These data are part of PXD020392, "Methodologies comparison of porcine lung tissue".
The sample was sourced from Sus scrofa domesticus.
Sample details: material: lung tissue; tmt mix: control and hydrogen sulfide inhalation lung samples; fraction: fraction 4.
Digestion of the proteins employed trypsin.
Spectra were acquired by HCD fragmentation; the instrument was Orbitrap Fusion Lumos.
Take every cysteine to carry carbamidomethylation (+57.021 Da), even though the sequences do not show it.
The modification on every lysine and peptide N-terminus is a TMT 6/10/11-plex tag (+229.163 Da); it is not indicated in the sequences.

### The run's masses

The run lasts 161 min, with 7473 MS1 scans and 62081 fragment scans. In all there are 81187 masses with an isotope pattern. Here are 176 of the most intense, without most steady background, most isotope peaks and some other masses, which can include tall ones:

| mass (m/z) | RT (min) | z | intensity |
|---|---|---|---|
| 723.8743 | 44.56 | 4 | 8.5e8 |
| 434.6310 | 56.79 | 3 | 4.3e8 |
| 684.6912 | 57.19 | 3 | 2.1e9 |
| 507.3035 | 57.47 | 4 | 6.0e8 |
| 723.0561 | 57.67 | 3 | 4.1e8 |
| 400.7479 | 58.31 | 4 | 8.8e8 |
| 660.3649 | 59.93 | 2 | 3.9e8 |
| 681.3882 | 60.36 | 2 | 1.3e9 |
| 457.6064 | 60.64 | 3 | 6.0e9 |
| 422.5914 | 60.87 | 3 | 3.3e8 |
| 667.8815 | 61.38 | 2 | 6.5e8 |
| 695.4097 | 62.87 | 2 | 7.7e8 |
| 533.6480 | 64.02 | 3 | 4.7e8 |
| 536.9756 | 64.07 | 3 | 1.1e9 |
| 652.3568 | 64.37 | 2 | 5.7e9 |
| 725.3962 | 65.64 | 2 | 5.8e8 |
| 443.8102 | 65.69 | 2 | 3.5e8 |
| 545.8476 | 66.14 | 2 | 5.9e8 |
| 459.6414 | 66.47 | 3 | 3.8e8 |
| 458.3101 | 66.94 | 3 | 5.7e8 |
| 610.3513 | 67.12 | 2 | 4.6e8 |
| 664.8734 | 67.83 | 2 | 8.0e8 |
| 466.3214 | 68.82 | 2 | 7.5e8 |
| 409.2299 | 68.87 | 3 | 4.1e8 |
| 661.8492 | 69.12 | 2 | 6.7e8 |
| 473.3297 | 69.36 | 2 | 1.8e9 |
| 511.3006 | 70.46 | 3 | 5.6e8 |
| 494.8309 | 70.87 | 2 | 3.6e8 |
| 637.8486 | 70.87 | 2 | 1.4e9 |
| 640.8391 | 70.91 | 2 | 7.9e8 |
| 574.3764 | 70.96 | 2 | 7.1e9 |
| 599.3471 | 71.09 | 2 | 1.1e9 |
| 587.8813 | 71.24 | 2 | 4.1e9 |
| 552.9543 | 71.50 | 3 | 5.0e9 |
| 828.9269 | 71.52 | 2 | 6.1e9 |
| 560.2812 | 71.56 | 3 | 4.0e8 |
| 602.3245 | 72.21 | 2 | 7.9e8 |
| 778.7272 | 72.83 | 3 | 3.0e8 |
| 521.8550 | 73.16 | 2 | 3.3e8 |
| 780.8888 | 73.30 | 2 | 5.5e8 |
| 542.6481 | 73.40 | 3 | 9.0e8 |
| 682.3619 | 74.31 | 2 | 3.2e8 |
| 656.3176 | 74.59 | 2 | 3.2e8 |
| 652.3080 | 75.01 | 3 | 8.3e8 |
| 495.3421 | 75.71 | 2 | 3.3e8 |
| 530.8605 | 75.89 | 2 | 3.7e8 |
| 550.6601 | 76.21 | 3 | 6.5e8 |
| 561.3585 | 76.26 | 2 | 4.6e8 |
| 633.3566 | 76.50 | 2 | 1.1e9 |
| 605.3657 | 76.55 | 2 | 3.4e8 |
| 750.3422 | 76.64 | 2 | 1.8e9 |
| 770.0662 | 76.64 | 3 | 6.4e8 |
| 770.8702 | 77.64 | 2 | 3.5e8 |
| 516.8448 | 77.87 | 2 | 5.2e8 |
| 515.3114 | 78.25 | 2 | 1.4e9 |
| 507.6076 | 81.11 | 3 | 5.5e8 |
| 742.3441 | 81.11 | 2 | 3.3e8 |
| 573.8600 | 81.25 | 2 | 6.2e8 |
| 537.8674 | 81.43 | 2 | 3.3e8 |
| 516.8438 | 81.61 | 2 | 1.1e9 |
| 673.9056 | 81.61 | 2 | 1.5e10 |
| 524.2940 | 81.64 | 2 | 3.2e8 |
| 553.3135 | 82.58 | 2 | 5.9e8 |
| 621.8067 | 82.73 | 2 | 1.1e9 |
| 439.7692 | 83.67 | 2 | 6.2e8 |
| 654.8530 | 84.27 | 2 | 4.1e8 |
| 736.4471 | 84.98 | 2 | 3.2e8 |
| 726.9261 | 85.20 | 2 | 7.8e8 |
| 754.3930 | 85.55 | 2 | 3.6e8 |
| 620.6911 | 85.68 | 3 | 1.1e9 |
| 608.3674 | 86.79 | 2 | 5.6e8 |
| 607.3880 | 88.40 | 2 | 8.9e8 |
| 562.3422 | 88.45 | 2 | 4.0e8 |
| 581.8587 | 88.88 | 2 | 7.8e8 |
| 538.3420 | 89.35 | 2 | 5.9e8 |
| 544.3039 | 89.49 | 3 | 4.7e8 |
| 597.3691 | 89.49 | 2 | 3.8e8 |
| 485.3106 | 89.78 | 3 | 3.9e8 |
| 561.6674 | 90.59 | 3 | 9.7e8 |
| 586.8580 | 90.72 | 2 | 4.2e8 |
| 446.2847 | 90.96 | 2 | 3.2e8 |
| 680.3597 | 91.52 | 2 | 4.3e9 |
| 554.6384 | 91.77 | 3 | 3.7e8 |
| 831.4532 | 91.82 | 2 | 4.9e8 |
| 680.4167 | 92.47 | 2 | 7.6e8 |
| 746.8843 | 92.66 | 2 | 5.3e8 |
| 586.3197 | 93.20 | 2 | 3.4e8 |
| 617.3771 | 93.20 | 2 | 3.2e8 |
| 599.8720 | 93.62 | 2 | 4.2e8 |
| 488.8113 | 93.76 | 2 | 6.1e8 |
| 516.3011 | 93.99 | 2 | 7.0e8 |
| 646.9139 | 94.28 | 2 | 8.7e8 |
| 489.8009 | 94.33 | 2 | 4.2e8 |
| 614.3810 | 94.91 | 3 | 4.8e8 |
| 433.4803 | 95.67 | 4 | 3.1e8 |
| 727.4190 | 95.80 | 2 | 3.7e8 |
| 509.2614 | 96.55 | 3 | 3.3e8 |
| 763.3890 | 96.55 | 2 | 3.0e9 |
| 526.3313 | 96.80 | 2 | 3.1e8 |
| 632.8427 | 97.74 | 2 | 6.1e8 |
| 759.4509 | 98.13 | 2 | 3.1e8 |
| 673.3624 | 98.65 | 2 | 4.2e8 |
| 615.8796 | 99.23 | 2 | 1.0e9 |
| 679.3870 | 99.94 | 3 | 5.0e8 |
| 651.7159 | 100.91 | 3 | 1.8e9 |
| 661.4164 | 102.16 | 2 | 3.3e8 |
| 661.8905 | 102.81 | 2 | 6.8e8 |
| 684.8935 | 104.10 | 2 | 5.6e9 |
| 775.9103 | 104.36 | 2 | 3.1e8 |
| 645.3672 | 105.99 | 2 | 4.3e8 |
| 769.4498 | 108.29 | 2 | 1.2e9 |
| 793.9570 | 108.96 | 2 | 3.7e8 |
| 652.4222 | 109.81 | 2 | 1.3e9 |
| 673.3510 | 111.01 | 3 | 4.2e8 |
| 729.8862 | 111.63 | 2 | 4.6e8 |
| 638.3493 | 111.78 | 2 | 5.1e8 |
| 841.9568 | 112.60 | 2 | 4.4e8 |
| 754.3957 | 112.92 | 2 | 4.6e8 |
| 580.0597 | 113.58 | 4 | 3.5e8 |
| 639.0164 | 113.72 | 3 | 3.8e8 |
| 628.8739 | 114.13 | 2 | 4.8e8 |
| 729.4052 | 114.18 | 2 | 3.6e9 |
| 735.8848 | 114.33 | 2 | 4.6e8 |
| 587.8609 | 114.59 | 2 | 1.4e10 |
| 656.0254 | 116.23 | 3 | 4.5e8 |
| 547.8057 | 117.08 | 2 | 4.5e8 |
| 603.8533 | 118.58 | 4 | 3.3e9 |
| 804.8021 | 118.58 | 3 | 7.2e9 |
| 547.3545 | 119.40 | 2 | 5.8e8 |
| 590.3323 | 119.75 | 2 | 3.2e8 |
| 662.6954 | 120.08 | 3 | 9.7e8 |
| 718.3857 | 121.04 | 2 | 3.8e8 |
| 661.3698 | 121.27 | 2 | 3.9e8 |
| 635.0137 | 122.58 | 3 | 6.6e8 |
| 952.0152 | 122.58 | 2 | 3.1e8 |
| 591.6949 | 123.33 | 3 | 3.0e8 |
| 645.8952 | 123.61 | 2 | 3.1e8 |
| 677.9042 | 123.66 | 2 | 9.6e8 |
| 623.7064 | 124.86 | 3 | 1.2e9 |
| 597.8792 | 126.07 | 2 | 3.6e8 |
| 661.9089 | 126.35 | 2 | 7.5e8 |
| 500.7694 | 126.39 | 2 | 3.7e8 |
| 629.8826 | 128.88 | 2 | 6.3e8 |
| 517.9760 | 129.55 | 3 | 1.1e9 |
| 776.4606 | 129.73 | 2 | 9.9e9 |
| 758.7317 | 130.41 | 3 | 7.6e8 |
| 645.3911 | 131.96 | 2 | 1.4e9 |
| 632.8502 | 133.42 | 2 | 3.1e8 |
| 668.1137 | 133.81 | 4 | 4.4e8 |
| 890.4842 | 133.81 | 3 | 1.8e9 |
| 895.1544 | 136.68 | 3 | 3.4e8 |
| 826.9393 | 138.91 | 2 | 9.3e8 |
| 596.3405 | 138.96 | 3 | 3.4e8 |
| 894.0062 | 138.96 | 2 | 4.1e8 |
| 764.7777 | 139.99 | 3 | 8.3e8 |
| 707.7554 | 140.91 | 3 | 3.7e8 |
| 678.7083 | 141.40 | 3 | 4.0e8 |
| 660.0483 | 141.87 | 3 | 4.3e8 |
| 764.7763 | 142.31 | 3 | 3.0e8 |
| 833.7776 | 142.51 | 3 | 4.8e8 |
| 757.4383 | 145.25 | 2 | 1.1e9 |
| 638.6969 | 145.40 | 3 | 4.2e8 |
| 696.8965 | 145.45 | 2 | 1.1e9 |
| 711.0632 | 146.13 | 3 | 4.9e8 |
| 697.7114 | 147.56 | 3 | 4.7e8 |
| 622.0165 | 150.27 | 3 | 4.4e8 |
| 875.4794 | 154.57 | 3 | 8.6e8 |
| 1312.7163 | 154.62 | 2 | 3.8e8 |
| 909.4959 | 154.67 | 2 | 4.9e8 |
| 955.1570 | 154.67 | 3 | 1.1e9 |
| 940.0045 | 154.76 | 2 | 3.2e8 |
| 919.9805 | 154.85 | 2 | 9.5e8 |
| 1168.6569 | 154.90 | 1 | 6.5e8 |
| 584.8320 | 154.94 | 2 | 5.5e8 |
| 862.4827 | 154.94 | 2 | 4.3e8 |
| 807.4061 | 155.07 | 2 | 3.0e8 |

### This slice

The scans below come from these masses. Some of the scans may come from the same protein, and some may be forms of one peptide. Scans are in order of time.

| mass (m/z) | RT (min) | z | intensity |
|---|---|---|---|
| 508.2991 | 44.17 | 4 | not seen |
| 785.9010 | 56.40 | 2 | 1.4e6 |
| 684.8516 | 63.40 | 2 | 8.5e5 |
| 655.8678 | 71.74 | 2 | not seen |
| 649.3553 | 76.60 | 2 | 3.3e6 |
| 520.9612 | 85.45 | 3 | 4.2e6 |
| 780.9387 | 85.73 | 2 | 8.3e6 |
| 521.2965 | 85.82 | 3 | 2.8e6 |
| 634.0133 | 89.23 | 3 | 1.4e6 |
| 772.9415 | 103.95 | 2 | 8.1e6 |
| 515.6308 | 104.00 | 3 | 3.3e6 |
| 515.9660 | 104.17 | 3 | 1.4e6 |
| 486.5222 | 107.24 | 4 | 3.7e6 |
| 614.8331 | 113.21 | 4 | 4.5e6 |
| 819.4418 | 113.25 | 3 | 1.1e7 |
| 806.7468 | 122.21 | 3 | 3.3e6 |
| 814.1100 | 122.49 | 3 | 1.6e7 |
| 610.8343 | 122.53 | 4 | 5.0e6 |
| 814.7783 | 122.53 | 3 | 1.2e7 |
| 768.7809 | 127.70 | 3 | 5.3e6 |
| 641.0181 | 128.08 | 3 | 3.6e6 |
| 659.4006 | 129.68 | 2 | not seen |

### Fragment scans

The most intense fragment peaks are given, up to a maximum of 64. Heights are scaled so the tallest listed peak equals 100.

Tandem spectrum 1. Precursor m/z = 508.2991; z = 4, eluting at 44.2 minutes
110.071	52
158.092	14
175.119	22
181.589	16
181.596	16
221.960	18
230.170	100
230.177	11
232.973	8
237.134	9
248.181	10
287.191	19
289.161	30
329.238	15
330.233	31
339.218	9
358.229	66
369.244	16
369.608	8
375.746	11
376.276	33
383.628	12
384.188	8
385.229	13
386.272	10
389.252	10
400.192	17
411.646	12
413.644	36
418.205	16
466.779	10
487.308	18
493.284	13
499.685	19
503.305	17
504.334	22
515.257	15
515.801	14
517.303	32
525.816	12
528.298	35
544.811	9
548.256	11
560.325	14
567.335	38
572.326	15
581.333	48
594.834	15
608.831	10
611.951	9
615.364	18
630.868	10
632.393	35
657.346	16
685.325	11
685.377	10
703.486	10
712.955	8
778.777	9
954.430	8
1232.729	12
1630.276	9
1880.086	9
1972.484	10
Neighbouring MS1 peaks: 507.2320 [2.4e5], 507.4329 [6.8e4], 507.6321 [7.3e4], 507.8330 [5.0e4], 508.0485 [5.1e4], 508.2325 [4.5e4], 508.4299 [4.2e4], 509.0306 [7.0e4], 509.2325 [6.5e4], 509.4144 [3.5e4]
Best match: RPPPTPGTQVHQQK selected as M+1 (99%)
Protein: T-cell surface antigen CD2 (CD2, K7GSI1)
Peak identities:
110.07,imm H
230.17,cleaved tag
339.22,b4++
376.28,y1+
384.19,internal-PGTQ
385.23,y4++
386.27,b1+
466.78,b7++
487.31,y2-NH3+
504.33,y2+
517.30,b8++
572.33,b9-H2O++
581.33,b9++
615.36,y3-NH3+
630.87,b10++
632.39,y3+

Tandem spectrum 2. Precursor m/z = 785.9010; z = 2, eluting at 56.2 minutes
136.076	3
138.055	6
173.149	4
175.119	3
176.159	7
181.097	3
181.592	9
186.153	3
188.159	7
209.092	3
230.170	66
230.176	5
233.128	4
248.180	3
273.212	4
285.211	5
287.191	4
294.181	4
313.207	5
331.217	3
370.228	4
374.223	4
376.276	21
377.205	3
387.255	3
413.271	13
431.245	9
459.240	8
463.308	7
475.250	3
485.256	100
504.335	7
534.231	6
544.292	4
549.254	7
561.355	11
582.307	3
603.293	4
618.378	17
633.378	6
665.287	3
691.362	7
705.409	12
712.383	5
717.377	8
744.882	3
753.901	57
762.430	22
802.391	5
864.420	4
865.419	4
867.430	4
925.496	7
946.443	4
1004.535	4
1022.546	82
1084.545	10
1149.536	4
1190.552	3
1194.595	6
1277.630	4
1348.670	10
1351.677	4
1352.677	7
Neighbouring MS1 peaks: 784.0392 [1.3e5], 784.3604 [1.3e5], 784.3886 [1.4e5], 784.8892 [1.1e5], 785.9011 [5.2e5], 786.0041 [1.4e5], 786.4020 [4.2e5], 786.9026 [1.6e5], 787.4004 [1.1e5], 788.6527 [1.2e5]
Best match: no reliable match

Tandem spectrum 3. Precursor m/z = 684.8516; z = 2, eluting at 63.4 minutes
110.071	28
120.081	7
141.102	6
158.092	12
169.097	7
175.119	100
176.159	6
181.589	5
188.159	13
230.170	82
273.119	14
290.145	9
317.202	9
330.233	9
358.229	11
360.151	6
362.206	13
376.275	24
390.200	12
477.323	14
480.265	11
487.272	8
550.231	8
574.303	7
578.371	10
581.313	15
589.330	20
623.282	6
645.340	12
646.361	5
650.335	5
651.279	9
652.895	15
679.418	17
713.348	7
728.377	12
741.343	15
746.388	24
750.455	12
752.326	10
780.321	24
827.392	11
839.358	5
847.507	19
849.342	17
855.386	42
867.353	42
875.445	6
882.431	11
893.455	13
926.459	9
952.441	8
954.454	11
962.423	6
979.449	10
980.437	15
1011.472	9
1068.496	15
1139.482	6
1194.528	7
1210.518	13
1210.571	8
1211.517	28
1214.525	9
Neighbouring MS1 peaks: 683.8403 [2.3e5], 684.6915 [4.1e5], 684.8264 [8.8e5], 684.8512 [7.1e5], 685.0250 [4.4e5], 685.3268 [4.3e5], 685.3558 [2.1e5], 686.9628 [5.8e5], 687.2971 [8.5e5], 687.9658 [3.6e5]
Best match: QESATFVSDR (99%)
Protein: Versican core protein (VCAN, F1REZ2)
Peak identities:
120.08,imm F
158.09,y1-NH3+
175.12,y1+
230.17,cleaved tag
273.12,y2-NH3+
290.15,y2+
330.23,a1+
358.23,b1+
360.15,y3-NH3+
487.27,b2+
574.30,b3+
645.34,b4+
728.38,b5-H2O+
746.39,b5+
875.45,b6-H2O+
882.43,y8+
893.46,b6+
1011.47,y9+
Probably mixed in: SYTCNVNHPATTTK/3 at m/z 684.69, with y1+ 376.28, y2+ 477.32, b2+ 480.27, y3+ 578.37, b3+ 581.31, y4+ 679.42, b4+ 741.34, y5+ 750.46, y6+ 847.51, b5+ 855.39, b6+ 954.45, b7+ 1068.50

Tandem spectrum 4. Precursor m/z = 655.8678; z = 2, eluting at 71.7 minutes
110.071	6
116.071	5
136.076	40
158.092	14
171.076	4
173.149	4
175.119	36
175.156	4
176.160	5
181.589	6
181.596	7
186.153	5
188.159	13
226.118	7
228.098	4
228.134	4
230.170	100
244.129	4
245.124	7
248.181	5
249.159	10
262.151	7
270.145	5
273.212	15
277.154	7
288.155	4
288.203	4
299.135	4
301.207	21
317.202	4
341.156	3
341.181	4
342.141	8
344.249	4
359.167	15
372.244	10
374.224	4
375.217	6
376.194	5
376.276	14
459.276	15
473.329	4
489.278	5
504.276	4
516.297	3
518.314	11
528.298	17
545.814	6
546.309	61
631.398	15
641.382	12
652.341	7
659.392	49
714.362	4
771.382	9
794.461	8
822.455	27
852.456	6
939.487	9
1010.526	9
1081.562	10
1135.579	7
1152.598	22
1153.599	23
Best match: AASSIYINSR (99%)
Protein: Calpain-5 (A0A4X1UG77)
Peak identities:
136.08,imm Y
158.09,y1-NH3+
175.12,y1+
228.13,internal-IN
230.17,cleaved tag
245.12,y2-NH3+
249.16,internal-IY-CO
262.15,y2+
270.15,internal-SSI-H2O
273.21,a1+
277.15,internal-IY
288.16,internal-SSI
301.21,b1+
344.25,a2+
359.17,y3-NH3+
372.24,b2+
376.19,y3+
459.28,b3+
489.28,y4+
518.31,a4+
528.30,b4-H2O+
546.31,b4+
631.40,a5+
641.38,b5-H2O+
652.34,y5+
659.39,b5+
794.46,a6+
822.46,b6+
852.46,y7+
939.49,y8+
1010.53,y9+

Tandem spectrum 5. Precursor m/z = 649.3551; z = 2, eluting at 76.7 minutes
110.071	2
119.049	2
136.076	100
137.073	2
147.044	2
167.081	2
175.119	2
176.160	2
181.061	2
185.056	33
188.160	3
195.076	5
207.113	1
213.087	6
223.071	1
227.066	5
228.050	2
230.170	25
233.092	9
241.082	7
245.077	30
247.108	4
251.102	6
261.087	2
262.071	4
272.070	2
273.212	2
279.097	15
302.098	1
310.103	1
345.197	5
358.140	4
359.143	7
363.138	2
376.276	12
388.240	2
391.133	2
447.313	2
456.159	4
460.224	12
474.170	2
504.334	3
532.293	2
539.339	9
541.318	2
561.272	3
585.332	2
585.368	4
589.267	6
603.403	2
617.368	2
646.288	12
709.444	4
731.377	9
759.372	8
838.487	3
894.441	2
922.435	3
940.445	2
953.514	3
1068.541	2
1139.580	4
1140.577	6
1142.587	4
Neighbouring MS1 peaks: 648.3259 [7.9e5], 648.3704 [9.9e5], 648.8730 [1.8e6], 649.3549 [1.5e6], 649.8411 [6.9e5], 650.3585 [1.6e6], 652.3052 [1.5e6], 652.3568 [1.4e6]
Best match: DDEGIYK (99%)
Protein: T-cell surface antigen CD2 (CD2, K7GSI1)
Peak identities:
136.08,imm Y
227.07,internal-DE-H2O
230.17,cleaved tag
245.08,internal-DE
302.10,internal-DEG
345.20,b1+
376.28,y1+
460.22,b2+
539.34,y2+
561.27,a3+
589.27,b3+
646.29,b4+
709.44,y4+
731.38,a5+
759.37,b5+
838.49,y5+
894.44,a6+
922.44,b6+
953.51,y6+

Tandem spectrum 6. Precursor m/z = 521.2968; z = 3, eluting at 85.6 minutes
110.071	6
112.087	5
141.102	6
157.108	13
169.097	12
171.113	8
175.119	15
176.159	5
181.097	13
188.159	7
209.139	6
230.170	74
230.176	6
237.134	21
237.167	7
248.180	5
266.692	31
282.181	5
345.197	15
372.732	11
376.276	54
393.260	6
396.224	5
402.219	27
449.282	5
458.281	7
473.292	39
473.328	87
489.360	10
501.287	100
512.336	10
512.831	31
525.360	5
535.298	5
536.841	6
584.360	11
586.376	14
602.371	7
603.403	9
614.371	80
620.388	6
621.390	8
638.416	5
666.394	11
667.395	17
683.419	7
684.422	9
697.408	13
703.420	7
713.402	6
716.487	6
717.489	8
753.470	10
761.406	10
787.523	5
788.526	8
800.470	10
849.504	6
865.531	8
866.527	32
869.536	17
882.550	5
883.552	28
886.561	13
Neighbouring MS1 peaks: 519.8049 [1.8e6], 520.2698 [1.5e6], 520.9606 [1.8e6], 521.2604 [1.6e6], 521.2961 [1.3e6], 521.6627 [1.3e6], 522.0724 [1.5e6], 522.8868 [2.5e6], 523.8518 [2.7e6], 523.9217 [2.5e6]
Best match: DGVLM[+15.9949]PTEPK selected as M+1 (99%)
Protein: Junctional adhesion molecule A (A0A8D1G4Q1)
Peak identities:
230.17,cleaved tag
237.17,y2++
345.20,b1+
376.28,y1+
402.22,b2+
473.29,a3+
473.33,y2+
501.29,b3+
584.36,y3-H2O+
586.38,a4+
602.37,y3+
614.37,b4+
697.41,b5-CH4SO+
703.42,y4+
761.41,b5+
800.47,y5+

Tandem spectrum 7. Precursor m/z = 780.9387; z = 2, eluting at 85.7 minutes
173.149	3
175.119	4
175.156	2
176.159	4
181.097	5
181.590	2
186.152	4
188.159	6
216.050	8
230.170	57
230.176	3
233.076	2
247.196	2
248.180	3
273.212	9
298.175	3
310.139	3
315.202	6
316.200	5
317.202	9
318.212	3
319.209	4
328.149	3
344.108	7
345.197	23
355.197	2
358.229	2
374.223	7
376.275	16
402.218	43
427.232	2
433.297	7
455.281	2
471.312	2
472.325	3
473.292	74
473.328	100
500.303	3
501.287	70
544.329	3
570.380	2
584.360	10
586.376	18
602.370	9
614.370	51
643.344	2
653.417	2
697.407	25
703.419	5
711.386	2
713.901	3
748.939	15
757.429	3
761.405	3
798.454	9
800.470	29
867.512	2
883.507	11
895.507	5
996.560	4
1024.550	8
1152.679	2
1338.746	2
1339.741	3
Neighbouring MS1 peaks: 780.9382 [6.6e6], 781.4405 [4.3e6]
Best match: DGVLM[+15.9949]PTEPK (99%)
Protein: Junctional adhesion molecule A (A0A8D1G4Q1)
Peak identities:
230.17,cleaved tag
310.14,internal-PTE-H2O
317.20,a1+
328.15,internal-PTE
345.20,b1+
374.22,a2+
376.28,y1+
402.22,b2+
473.29,a3+
473.33,y2+
501.29,b3+
584.36,y3-H2O+
586.38,a4+
602.37,y3+
614.37,b4+
697.41,b5-CH4SO+
703.42,y4+
748.94,p-CH4SO++
761.41,b5+
800.47,y5+
883.51,y6-CH4SO+
895.51,b7-CH4SO+
1024.55,b8-CH4SO+
1152.68,y9-CH4SO+

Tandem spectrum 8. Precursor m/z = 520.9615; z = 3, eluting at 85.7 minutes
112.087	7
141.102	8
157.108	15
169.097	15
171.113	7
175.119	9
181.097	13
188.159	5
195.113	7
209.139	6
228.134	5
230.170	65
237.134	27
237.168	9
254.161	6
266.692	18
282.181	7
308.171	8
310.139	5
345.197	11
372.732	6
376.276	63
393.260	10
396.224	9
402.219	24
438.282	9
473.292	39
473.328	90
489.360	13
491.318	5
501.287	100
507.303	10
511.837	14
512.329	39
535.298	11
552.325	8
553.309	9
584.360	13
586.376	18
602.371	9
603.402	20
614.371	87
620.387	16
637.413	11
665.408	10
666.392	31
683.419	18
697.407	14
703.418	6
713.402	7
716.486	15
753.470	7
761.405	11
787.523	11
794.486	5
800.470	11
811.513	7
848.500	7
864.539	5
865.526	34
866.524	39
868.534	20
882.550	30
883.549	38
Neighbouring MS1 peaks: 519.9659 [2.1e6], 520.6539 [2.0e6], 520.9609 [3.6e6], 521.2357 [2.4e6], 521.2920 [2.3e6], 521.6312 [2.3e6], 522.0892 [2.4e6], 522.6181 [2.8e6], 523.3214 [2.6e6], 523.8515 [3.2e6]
The same neutral mass as scan 7, at another charge and at about the same time. Shared peaks include scan 7's b3+, b4+, b5+, y1+, y2+, y3+, y4+ and y5+.
Best match: DGVLM[+15.9949]PTEPK (99%)
Protein: Junctional adhesion molecule A (A0A8D1G4Q1)
Peak identities:
230.17,cleaved tag
237.17,y2++
345.20,b1+
376.28,y1+
402.22,b2+
473.29,a3+
473.33,y2+
501.29,b3+
584.36,y3-H2O+
586.38,a4+
602.37,y3+
614.37,b4+
697.41,b5-CH4SO+
703.42,y4+
761.41,b5+
800.47,y5+

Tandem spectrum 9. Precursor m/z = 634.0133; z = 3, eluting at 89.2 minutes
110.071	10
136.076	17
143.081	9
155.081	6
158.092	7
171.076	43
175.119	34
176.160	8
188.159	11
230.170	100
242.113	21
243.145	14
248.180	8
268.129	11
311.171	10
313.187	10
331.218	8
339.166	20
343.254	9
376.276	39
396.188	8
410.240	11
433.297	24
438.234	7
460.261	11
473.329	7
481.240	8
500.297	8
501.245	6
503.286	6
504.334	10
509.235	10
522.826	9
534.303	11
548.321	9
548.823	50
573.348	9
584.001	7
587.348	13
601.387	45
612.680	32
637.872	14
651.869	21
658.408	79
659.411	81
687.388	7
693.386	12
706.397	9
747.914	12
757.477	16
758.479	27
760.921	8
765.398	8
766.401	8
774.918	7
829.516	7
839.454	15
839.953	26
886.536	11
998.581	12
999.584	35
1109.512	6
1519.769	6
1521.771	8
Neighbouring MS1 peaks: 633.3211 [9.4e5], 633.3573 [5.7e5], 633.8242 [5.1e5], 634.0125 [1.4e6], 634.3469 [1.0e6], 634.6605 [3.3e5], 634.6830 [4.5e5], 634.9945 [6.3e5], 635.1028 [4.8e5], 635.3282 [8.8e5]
Best match: TELNKEEM[+15.9949]YIR (90%)
Protein: Dedicator of cytokinesis protein 4 (DOCK4, A0A8D0S3Y0)
Peak identities:
136.08,imm Y
158.09,y1-NH3+
175.12,y1+
230.17,cleaved tag
331.22,b1+
460.26,b2+
522.83,b5++
534.30,y4-CH4SO+
573.35,b3+
587.35,b6++
612.68,p-CH4SO+++
651.87,b7++
687.39,b4+

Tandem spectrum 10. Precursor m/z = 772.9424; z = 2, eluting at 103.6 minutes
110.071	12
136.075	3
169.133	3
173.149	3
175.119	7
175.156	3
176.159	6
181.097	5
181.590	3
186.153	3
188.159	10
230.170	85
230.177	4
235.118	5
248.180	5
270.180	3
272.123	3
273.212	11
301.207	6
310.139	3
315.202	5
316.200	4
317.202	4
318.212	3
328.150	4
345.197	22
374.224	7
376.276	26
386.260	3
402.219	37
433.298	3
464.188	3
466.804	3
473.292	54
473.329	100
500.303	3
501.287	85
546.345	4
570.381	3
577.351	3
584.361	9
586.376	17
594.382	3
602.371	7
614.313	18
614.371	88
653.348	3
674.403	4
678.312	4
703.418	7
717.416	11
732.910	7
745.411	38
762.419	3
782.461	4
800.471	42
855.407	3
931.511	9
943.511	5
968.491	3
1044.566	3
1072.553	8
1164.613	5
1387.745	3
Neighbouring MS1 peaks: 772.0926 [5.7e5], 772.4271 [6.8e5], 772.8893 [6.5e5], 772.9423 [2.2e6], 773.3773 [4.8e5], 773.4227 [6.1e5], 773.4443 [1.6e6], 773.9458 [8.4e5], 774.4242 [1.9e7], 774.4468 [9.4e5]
Against scan 8, the neutral mass is about 15.99 Da lighter. Recurring here: scan 8's b2+, b3+, b4+, y1+, y2+, y3+, y4+ and y5+. Shifted by that mass: that scan's b5+ to 745.41.
Best match: DGVLMPTEPK (99%)
Protein: Junctional adhesion molecule A (A0A8D1G4Q1)
Peak identities:
230.17,cleaved tag
270.18,internal-GVL
310.14,internal-PTE-H2O
317.20,a1+
328.15,internal-PTE
345.20,b1+
374.22,a2+
376.28,y1+
402.22,b2+
473.29,a3+
473.33,y2+
501.29,b3+
584.36,y3-H2O+
586.38,a4+
602.37,y3+
614.37,b4+
703.42,y4+
717.42,a5+
745.41,b5+
782.46,y5-H2O+
800.47,y5+
931.51,y6+
943.51,b7+
1044.57,a8+
1072.55,b8+

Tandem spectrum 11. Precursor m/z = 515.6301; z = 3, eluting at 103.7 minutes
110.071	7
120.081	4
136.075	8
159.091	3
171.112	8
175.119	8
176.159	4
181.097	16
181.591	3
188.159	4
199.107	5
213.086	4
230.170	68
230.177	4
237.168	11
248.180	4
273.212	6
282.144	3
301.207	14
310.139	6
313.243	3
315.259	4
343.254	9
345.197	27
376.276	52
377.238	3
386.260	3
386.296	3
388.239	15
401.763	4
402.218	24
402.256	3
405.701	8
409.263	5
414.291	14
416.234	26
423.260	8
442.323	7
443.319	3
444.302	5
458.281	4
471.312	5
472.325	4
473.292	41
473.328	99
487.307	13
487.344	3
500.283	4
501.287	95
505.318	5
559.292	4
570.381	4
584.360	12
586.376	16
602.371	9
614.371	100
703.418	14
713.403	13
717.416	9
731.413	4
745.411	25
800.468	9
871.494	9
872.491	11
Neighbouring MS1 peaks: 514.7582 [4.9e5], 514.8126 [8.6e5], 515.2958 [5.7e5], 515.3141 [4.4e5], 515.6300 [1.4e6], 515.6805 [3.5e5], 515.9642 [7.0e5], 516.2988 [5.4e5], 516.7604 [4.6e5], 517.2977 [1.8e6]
Same neutral mass as scan 10, at another charge and at about the same time. The peaks in common include scan 10's b3+, b4+, b5+, y1+, y2+, y3+, y4+ and y5+.
Best match: DGVLMPTEPK (99%)
Protein: Junctional adhesion molecule A (A0A8D1G4Q1)
Peak identities:
171.11,internal-PT-CO
181.10,internal-PT-H2O
199.11,internal-PT
230.17,cleaved tag
237.17,y2++
345.20,b1+
376.28,y1+
402.22,b2+
473.29,a3+
473.33,y2+
501.29,b3+
584.36,y3-H2O+
586.38,a4+
602.37,y3+
614.37,b4+
703.42,y4+
717.42,a5+
745.41,b5+
800.47,y5+

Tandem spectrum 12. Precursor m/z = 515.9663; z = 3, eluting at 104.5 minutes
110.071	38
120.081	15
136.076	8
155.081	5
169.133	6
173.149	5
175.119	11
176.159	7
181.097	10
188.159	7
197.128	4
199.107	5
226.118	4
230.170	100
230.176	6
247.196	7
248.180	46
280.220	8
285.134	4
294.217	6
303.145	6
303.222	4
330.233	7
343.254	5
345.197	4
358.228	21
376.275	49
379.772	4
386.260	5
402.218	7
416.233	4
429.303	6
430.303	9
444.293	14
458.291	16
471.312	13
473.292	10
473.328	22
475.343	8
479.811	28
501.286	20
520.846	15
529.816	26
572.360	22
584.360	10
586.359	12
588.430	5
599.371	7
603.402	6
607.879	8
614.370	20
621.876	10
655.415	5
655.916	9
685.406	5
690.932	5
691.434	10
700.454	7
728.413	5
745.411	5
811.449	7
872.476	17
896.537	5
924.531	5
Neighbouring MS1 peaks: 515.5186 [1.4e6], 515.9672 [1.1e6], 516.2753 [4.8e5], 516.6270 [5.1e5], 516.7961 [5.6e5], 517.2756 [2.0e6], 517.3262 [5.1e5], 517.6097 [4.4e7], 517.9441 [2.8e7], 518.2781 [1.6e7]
Best match: DGVLMPTEPK selected as M+1 (99%)
Protein: Junctional adhesion molecule A (A0A8D1G4Q1)
Peak identities:
230.17,cleaved tag
345.20,b1+
376.28,y1+
402.22,b2+
473.29,a3+
473.33,y2+
501.29,b3+
584.36,y3-H2O+
614.37,b4+
685.41,y4-H2O+
745.41,b5+

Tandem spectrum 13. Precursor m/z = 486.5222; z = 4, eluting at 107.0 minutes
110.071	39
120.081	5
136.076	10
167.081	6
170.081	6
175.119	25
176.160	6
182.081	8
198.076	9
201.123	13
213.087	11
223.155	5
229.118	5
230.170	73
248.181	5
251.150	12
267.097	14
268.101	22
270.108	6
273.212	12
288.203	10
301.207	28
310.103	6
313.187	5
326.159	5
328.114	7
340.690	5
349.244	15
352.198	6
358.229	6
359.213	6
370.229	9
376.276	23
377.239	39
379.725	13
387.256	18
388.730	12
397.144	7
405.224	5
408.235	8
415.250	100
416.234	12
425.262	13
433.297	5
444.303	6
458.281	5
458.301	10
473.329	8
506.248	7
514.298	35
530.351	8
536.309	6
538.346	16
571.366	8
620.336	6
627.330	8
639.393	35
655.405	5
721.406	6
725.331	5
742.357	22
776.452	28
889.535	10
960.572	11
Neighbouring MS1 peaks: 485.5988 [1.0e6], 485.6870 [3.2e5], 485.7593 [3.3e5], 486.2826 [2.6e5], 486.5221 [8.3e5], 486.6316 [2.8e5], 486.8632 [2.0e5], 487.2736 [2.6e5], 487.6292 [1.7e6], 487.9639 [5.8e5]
Best match: ANPDDLQALHTLHLR (99%)
Protein: Calpain-5 (A0A4X1UG77)
Peak identities:
110.07,imm H
175.12,y1+
201.12,internal-DL-CO
213.09,internal-PD
223.16,internal-LH-CO
229.12,internal-DL
230.17,cleaved tag
251.15,internal-LH
273.21,a1+
288.20,y2+
301.21,b1+
313.19,internal-LQA
328.11,internal-PDD
352.20,internal-LHT
379.73,y6-H2O++
387.26,a2+
388.73,y6++
408.24,y3-NH3+
415.25,b2+
425.26,y3+
536.31,y9-NH3++
538.35,y4+
627.33,b4+
639.39,y5+
725.33,b5-NH3+
742.36,b5+
776.45,y6+
889.54,y7+
960.57,y8+

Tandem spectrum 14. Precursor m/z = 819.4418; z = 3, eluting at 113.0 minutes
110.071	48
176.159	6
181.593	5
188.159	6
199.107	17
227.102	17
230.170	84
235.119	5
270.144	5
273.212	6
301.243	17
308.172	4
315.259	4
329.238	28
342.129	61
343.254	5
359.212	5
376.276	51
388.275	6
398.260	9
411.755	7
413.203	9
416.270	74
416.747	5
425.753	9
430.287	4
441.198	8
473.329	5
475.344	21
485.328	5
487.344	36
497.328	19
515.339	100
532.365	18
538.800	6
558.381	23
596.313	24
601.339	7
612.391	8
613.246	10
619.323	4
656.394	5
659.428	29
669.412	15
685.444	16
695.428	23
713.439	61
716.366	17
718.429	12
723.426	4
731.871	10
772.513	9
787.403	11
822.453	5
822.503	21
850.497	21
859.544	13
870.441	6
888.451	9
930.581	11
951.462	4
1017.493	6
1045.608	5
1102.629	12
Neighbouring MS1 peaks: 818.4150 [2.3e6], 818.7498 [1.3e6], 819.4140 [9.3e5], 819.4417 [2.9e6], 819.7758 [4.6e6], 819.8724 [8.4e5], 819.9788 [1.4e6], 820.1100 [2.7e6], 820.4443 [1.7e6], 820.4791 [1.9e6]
Best match: VSVPTHPEDVGDASLTM[+15.9949]VK (99%)
Protein: Versican core protein (VCAN, F1REZ2)
Peak identities:
110.07,imm H
199.11,internal-PT
227.10,internal-PE
230.17,cleaved tag
235.12,internal-HP
301.24,a1+
329.24,b1+
342.13,internal-PED
376.28,y1+
388.28,a2+
398.26,b2-H2O+
416.27,b2+
416.75,b6-H2O++
425.75,b6++
441.20,internal-PEDV
475.34,y2+
487.34,a3+
497.33,b3-H2O+
515.34,b3+
538.80,b8++
558.38,y3-CH4SO+
596.31,b9++
612.39,b4+
613.25,internal-PEDVGD
659.43,y4-CH4SO+
685.44,a5+
695.43,b5-H2O+
713.44,b5+
723.43,y4+
731.87,b12++
772.51,y5-CH4SO+
822.50,a6+
850.50,b6+
859.54,y6-CH4SO+
930.58,y7-CH4SO+
1045.61,y8-CH4SO+
1102.63,y9-CH4SO+

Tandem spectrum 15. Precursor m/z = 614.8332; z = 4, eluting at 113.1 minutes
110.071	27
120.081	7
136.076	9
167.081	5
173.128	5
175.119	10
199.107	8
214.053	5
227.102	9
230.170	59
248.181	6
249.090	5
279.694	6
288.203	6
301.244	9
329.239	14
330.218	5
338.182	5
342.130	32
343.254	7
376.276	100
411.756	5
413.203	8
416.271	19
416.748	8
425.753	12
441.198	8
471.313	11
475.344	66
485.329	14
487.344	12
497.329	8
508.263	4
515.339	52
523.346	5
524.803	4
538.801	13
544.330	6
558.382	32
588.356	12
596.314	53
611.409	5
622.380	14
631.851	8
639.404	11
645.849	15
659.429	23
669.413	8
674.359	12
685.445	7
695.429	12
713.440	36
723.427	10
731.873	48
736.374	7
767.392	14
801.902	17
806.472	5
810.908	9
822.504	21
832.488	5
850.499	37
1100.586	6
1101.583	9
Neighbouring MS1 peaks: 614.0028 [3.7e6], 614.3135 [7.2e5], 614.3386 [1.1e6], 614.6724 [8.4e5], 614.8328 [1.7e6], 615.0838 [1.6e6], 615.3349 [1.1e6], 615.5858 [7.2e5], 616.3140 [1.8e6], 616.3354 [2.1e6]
Same neutral mass as scan 14, in a different charge state and at about the same time. The peaks in common include that scan's b6+, b6++, b8++, b9++, b12++, y1+, y2+ and y4+.
Best match: VSVPTHPEDVGDASLTM[+15.9949]VK (99%)
Protein: Versican core protein (VCAN, F1REZ2)
Peak identities:
110.07,imm H
199.11,internal-PT
227.10,internal-PE
230.17,cleaved tag
249.09,internal-TM[+15.9949]
301.24,a1+
329.24,b1+
342.13,internal-PED
376.28,y1+
416.27,b2+
416.75,b6-H2O++
425.75,b6++
441.20,internal-PEDV
475.34,y2+
487.34,a3+
497.33,b3-H2O+
515.34,b3+
538.80,b8++
558.38,y3-CH4SO+
596.31,b9++
622.38,y3+
645.85,b10++
659.43,y4-CH4SO+
674.36,b11++
685.45,a5+
695.43,b5-H2O+
713.44,b5+
723.43,y4+
731.87,b12++
767.39,b13++
801.90,b14-H2O++
810.91,b14++
822.50,a6+
832.49,b6-H2O+
850.50,b6+

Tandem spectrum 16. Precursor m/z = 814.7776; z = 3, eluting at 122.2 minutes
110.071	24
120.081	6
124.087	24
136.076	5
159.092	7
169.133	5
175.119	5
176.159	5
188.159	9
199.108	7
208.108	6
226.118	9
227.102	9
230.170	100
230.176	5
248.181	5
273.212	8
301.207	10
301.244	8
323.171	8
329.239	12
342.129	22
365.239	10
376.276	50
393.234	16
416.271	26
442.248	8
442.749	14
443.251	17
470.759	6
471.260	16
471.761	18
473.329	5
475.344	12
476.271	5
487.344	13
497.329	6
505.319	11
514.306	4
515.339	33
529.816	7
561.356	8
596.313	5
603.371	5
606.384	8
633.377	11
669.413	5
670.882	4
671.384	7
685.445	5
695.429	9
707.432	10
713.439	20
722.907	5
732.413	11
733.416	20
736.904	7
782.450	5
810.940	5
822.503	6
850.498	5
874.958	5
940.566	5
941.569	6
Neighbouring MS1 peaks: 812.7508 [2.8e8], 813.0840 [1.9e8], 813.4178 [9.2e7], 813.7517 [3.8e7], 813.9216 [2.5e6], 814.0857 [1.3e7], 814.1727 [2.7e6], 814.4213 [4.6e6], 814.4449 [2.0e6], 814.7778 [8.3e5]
Best match: VSVPTHPEDVGDASLTMVK selected as M+2 (99%)
Protein: Versican core protein (VCAN, F1REZ2)
Peak identities:
110.07,imm H
230.17,cleaved tag
301.24,a1+
329.24,b1+
342.13,internal-PED
376.28,y1+
416.27,b2+
475.34,y2+
487.34,a3+
497.33,b3-H2O+
515.34,b3+
596.31,b9++
606.38,y3+
685.45,a5+
695.43,b5-H2O+
707.43,y4+
713.44,b5+
822.50,a6+
850.50,b6+

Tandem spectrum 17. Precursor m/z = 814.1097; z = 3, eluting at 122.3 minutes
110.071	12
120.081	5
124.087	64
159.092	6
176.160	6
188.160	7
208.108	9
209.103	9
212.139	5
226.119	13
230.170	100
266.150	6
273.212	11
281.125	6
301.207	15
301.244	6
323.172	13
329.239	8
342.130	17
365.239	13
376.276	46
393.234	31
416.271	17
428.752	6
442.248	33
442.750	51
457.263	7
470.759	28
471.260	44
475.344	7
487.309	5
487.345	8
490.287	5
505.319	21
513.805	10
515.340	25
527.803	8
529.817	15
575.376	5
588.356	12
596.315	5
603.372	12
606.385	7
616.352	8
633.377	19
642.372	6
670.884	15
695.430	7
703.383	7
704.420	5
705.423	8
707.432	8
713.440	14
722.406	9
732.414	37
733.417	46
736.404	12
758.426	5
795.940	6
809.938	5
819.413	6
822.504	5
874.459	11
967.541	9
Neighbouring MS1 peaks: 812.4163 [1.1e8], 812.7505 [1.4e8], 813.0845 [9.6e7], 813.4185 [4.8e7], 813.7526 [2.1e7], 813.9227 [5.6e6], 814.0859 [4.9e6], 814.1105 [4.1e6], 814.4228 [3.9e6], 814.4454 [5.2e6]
Compared with scan 14, this peptide measures about 16.00 Da lighter. Recurring here: scan 14's b1+, b2+, b3+, b5+, b9++, y1+ and y2+. Moved by the same mass: scan 14's y4+ to 707.43.
Best match: VSVPTHPEDVGDASLTMVK (99%)
Protein: Versican core protein (VCAN, F1REZ2)
Peak identities:
110.07,imm H
230.17,cleaved tag
301.24,a1+
329.24,b1+
376.28,y1+
416.27,b2+
475.34,y2+
487.35,a3+
515.34,b3+
596.32,b9++
606.39,y3+
616.35,y10-H2O++
695.43,b5-H2O+
707.43,y4+
713.44,b5+

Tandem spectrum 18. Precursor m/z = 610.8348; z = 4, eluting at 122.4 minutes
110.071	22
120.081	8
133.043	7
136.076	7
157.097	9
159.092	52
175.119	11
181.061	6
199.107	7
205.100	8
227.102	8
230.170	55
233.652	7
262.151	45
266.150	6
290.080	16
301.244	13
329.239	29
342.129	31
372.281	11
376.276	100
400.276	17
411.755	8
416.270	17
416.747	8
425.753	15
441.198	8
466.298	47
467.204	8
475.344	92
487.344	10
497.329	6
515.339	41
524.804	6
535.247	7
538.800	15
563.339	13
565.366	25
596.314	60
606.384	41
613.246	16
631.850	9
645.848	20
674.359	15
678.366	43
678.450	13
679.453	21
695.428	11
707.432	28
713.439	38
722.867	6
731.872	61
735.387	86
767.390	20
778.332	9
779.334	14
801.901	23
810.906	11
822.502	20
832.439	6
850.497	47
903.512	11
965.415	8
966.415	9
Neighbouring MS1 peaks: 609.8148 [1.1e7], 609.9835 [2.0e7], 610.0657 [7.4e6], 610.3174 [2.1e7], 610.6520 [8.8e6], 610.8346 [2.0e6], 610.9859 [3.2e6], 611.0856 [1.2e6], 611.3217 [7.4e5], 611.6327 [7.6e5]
The same neutral mass as scan 17, at another charge and at about the same time. Recurring here: scan 17's b2+, b3+, b5+, b9++, y1+, y2+, y3+ and y4+.
Best match: VSVPTHPEDVGDASLTMVK (99%)
Protein: Versican core protein (VCAN, F1REZ2)
Peak identities:
110.07,imm H
157.10,internal-VG
199.11,internal-PT
227.10,internal-PE
230.17,cleaved tag
301.24,a1+
329.24,b1+
342.13,internal-PED
376.28,y1+
416.27,b2+
416.75,b6-H2O++
425.75,b6++
441.20,internal-PEDV
475.34,y2+
487.34,a3+
497.33,b3-H2O+
515.34,b3+
538.80,b8++
596.31,b9++
606.38,y3+
613.25,internal-PEDVGD
645.85,b10++
674.36,b11++
695.43,b5-H2O+
707.43,y4+
713.44,b5+
722.87,b12-H2O++
731.87,b12++
767.39,b13++
801.90,b14-H2O++
810.91,b14++
822.50,a6+
850.50,b6+
Probably mixed in: VHVLWWNESADSR/3 at m/z 609.98, with y1+ 175.12, y2+ 262.15, b2+ 466.30, y5+ 535.25, b3+ 565.37, b4+ 678.45, y7+ 778.33

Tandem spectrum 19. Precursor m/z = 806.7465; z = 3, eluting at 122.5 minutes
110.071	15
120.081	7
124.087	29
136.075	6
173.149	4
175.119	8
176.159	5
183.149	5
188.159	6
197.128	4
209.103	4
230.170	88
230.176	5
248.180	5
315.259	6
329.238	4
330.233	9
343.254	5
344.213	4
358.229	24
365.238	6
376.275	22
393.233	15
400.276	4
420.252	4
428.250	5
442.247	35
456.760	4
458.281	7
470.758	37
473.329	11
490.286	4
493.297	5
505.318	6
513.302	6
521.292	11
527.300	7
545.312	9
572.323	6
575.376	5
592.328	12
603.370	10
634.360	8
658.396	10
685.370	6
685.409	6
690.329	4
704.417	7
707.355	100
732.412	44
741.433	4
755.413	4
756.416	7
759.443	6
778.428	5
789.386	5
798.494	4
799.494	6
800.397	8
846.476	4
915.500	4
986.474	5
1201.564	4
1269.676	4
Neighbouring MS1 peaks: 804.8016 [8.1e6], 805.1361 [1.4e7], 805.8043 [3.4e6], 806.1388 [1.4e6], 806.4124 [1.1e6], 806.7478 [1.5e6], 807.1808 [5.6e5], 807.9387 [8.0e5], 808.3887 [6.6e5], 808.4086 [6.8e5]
Best match: LDSITSSQ[+0.9840]SSASSGFVEEK (85%)
Protein: Vascular endothelial growth factor receptor 2 (KDR, A0A8D0WFA1)
Peak identities:
120.08,imm F
230.17,cleaved tag
315.26,a1+
343.25,b1+
376.28,y1+
458.28,b2+
505.32,y2+
527.30,b3-H2O+
545.31,b3+
634.36,y3+
658.40,b4+
741.43,b5-H2O+
759.44,b5+
846.48,b6+
915.50,b7-H2O+

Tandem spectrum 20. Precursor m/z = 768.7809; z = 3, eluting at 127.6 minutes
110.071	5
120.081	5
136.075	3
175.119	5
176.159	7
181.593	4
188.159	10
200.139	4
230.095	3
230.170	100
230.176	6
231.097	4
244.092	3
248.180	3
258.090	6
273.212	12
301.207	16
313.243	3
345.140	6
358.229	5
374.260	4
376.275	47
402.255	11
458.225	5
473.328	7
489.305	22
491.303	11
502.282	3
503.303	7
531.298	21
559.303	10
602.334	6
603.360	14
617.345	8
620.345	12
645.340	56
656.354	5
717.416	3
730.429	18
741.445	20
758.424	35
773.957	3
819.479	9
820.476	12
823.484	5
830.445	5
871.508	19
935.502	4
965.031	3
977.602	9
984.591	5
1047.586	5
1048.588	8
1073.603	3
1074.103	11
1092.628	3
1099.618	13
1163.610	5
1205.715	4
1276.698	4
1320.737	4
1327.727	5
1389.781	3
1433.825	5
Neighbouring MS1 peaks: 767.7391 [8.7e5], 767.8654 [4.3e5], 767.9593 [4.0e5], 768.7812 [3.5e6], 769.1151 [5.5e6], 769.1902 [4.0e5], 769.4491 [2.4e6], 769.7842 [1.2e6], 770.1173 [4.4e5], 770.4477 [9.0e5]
Best match: ATENIIIDLDKEDK (99%)
Protein: Versican core protein (VCAN, F1REZ2)
Peak identities:
230.17,cleaved tag
231.10,internal-TE
244.09,internal-EN
273.21,a1+
301.21,b1+
345.14,internal-TEN
374.26,a2+
376.28,y1+
402.26,b2+
458.23,internal-TENI
489.31,y4++
491.30,y2+
503.30,a3+
531.30,b3+
602.33,y3-H2O+
603.36,y6++
617.35,a4+
620.35,y3+
645.34,b4+
717.42,y8++
730.43,a5+
758.42,b5+
773.96,y9++
871.51,b6+
965.03,b13++
977.60,y4+
984.59,b7+
1092.63,y5+
1099.62,b8+
1205.72,y6+
1320.74,y7+
1327.73,b10+
1433.83,y8+

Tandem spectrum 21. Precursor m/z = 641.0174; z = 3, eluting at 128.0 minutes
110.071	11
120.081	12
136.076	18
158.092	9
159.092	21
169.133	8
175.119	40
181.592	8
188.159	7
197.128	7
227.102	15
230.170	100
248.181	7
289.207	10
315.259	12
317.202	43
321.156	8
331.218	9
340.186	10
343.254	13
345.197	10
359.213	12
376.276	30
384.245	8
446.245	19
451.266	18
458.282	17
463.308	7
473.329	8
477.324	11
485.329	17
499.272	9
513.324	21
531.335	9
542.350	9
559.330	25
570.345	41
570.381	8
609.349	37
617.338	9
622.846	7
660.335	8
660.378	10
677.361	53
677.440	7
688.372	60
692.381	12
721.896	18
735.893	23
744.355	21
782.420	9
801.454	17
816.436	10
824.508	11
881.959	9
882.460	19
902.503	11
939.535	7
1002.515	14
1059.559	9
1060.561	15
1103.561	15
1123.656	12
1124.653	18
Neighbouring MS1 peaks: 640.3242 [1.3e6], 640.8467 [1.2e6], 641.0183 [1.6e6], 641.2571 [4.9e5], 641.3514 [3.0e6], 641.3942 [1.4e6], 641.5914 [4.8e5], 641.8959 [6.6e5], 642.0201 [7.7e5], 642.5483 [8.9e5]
Best match: ESLEITWRPEIYR (99%)
Protein: Versican core protein (VCAN, F1REZ2)
Peak identities:
136.08,imm Y
158.09,y1-NH3+
159.09,imm W
175.12,y1+
230.17,cleaved tag
321.16,y2-NH3+
331.22,a1+
340.19,internal-PEI
359.21,b1+
446.25,b2+
451.27,y3+
531.34,a3+
559.33,b3+
617.34,y9++
622.85,b8++
660.34,y5-NH3+
660.38,a4+
677.36,y5+
688.37,b4+
735.89,b10++
801.45,b5+
816.44,y6-NH3+
902.50,b6+
1002.52,y7-NH3+
1103.56,y8-NH3+
Probably mixed in: LDFSITK/2 at m/z 641.39, with y1+ 376.28, b2+ 458.28, y2+ 477.32, y4+ 677.44, b4+ 692.38, y5+ 824.51, y6+ 939.54

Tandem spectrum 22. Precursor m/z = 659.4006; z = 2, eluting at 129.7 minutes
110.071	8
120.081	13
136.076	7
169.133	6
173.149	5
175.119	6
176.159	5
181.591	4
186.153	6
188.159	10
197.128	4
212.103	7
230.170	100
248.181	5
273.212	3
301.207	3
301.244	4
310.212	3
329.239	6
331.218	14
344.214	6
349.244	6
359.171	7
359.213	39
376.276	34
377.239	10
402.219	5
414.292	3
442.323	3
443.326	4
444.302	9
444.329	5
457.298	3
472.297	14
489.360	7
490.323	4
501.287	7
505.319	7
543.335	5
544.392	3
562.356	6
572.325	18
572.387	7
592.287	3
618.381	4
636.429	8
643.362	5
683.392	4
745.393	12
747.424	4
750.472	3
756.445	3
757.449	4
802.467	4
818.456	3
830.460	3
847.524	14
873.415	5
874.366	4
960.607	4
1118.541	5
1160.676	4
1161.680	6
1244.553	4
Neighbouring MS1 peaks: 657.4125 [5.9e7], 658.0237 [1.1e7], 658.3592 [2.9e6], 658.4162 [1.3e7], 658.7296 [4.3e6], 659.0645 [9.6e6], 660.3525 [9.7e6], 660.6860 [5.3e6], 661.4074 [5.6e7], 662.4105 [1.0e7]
Best match: NLDALWK (90%)
Protein: Vascular endothelial growth factor receptor 2 (KDR, A0A8D0WFA1)
Peak identities:
230.17,cleaved tag
344.21,b1+
376.28,y1+
457.30,b2+
562.36,y2+
572.33,b3+
643.36,b4+
756.45,b5+
Probably mixed in: ELPNFLK/2 at m/z 659.91, with b2+ 472.30, y2+ 489.36, y3+ 636.43, b4+ 683.39, y4+ 750.47, b5+ 830.46, y5+ 847.52, y6+ 960.61

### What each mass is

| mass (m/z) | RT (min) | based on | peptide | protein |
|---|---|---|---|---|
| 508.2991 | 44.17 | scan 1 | RPPPTPGTQVHQQK selected as M+1 | CD2 |
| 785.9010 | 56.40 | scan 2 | no label | - |
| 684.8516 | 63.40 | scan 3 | QESATFVSDR | VCAN |
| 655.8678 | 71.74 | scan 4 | AASSIYINSR | Calpain-5 (A0A4X1UG77) |
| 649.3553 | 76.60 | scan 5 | DDEGIYK | CD2 |
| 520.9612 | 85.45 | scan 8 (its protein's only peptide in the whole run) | DGVLM[+15.9949]PTEPK | Junctional adhesion molecule A (A0A8D1G4Q1) (rests on one peptide) |
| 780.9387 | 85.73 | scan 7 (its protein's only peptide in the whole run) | DGVLM[+15.9949]PTEPK | Junctional adhesion molecule A (A0A8D1G4Q1) (rests on one peptide) |
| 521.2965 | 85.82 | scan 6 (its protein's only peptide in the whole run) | DGVLM[+15.9949]PTEPK selected as M+1 | Junctional adhesion molecule A (A0A8D1G4Q1) (rests on one peptide) |
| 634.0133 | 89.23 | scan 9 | TELNKEEM[+15.9949]YIR | DOCK4 |
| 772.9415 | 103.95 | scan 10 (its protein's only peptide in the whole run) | DGVLMPTEPK | Junctional adhesion molecule A (A0A8D1G4Q1) (rests on one peptide) |
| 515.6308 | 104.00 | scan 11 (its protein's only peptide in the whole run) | DGVLMPTEPK | Junctional adhesion molecule A (A0A8D1G4Q1) (rests on one peptide) |
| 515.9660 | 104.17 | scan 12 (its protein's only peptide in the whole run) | DGVLMPTEPK selected as M+1 | Junctional adhesion molecule A (A0A8D1G4Q1) (rests on one peptide) |
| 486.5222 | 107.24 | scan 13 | ANPDDLQALHTLHLR | Calpain-5 (A0A4X1UG77) |
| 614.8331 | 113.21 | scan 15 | VSVPTHPEDVGDASLTM[+15.9949]VK | VCAN |
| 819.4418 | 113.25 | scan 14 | VSVPTHPEDVGDASLTM[+15.9949]VK | VCAN |
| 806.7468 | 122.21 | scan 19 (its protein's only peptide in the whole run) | LDSITSSQ[+0.9840]SSASSGFVEEK | KDR (rests on one peptide) |
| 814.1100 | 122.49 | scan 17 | VSVPTHPEDVGDASLTMVK | VCAN |
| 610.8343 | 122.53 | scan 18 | VSVPTHPEDVGDASLTMVK | VCAN |
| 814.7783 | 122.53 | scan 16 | VSVPTHPEDVGDASLTMVK selected as M+2 | VCAN |
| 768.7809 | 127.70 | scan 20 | ATENIIIDLDKEDK | VCAN |
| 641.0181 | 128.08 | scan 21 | ESLEITWRPEIYR | VCAN |
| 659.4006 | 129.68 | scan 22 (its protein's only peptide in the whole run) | NLDALWK | KDR (rests on one peptide) |

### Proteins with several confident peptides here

- Scans 1 and 5: 2 peptides of T-cell surface antigen CD2 (CD2, K7GSI1). These scans cover residues 125-131 and 336-349 of its 370 residues.
- Scans 3, 14, 15, 16, 17, 18, 20 and 21: 4 peptides of Versican core protein (VCAN, F1REZ2). These scans cover residues 176-194, 1540-1552, 2519-2528 and 2607-2620 of its 3456 residues.
- Scans 4 and 13: 2 peptides of Calpain-5 (A0A4X1UG77). These scans cover residues 445-454 and 598-612 of its 639 residues.
- Scans 19 and 22: 2 peptides of Vascular endothelial growth factor receptor 2 (KDR, A0A8D0WFA1). These scans cover residues 605-611 and 963-981 of its 1360 residues.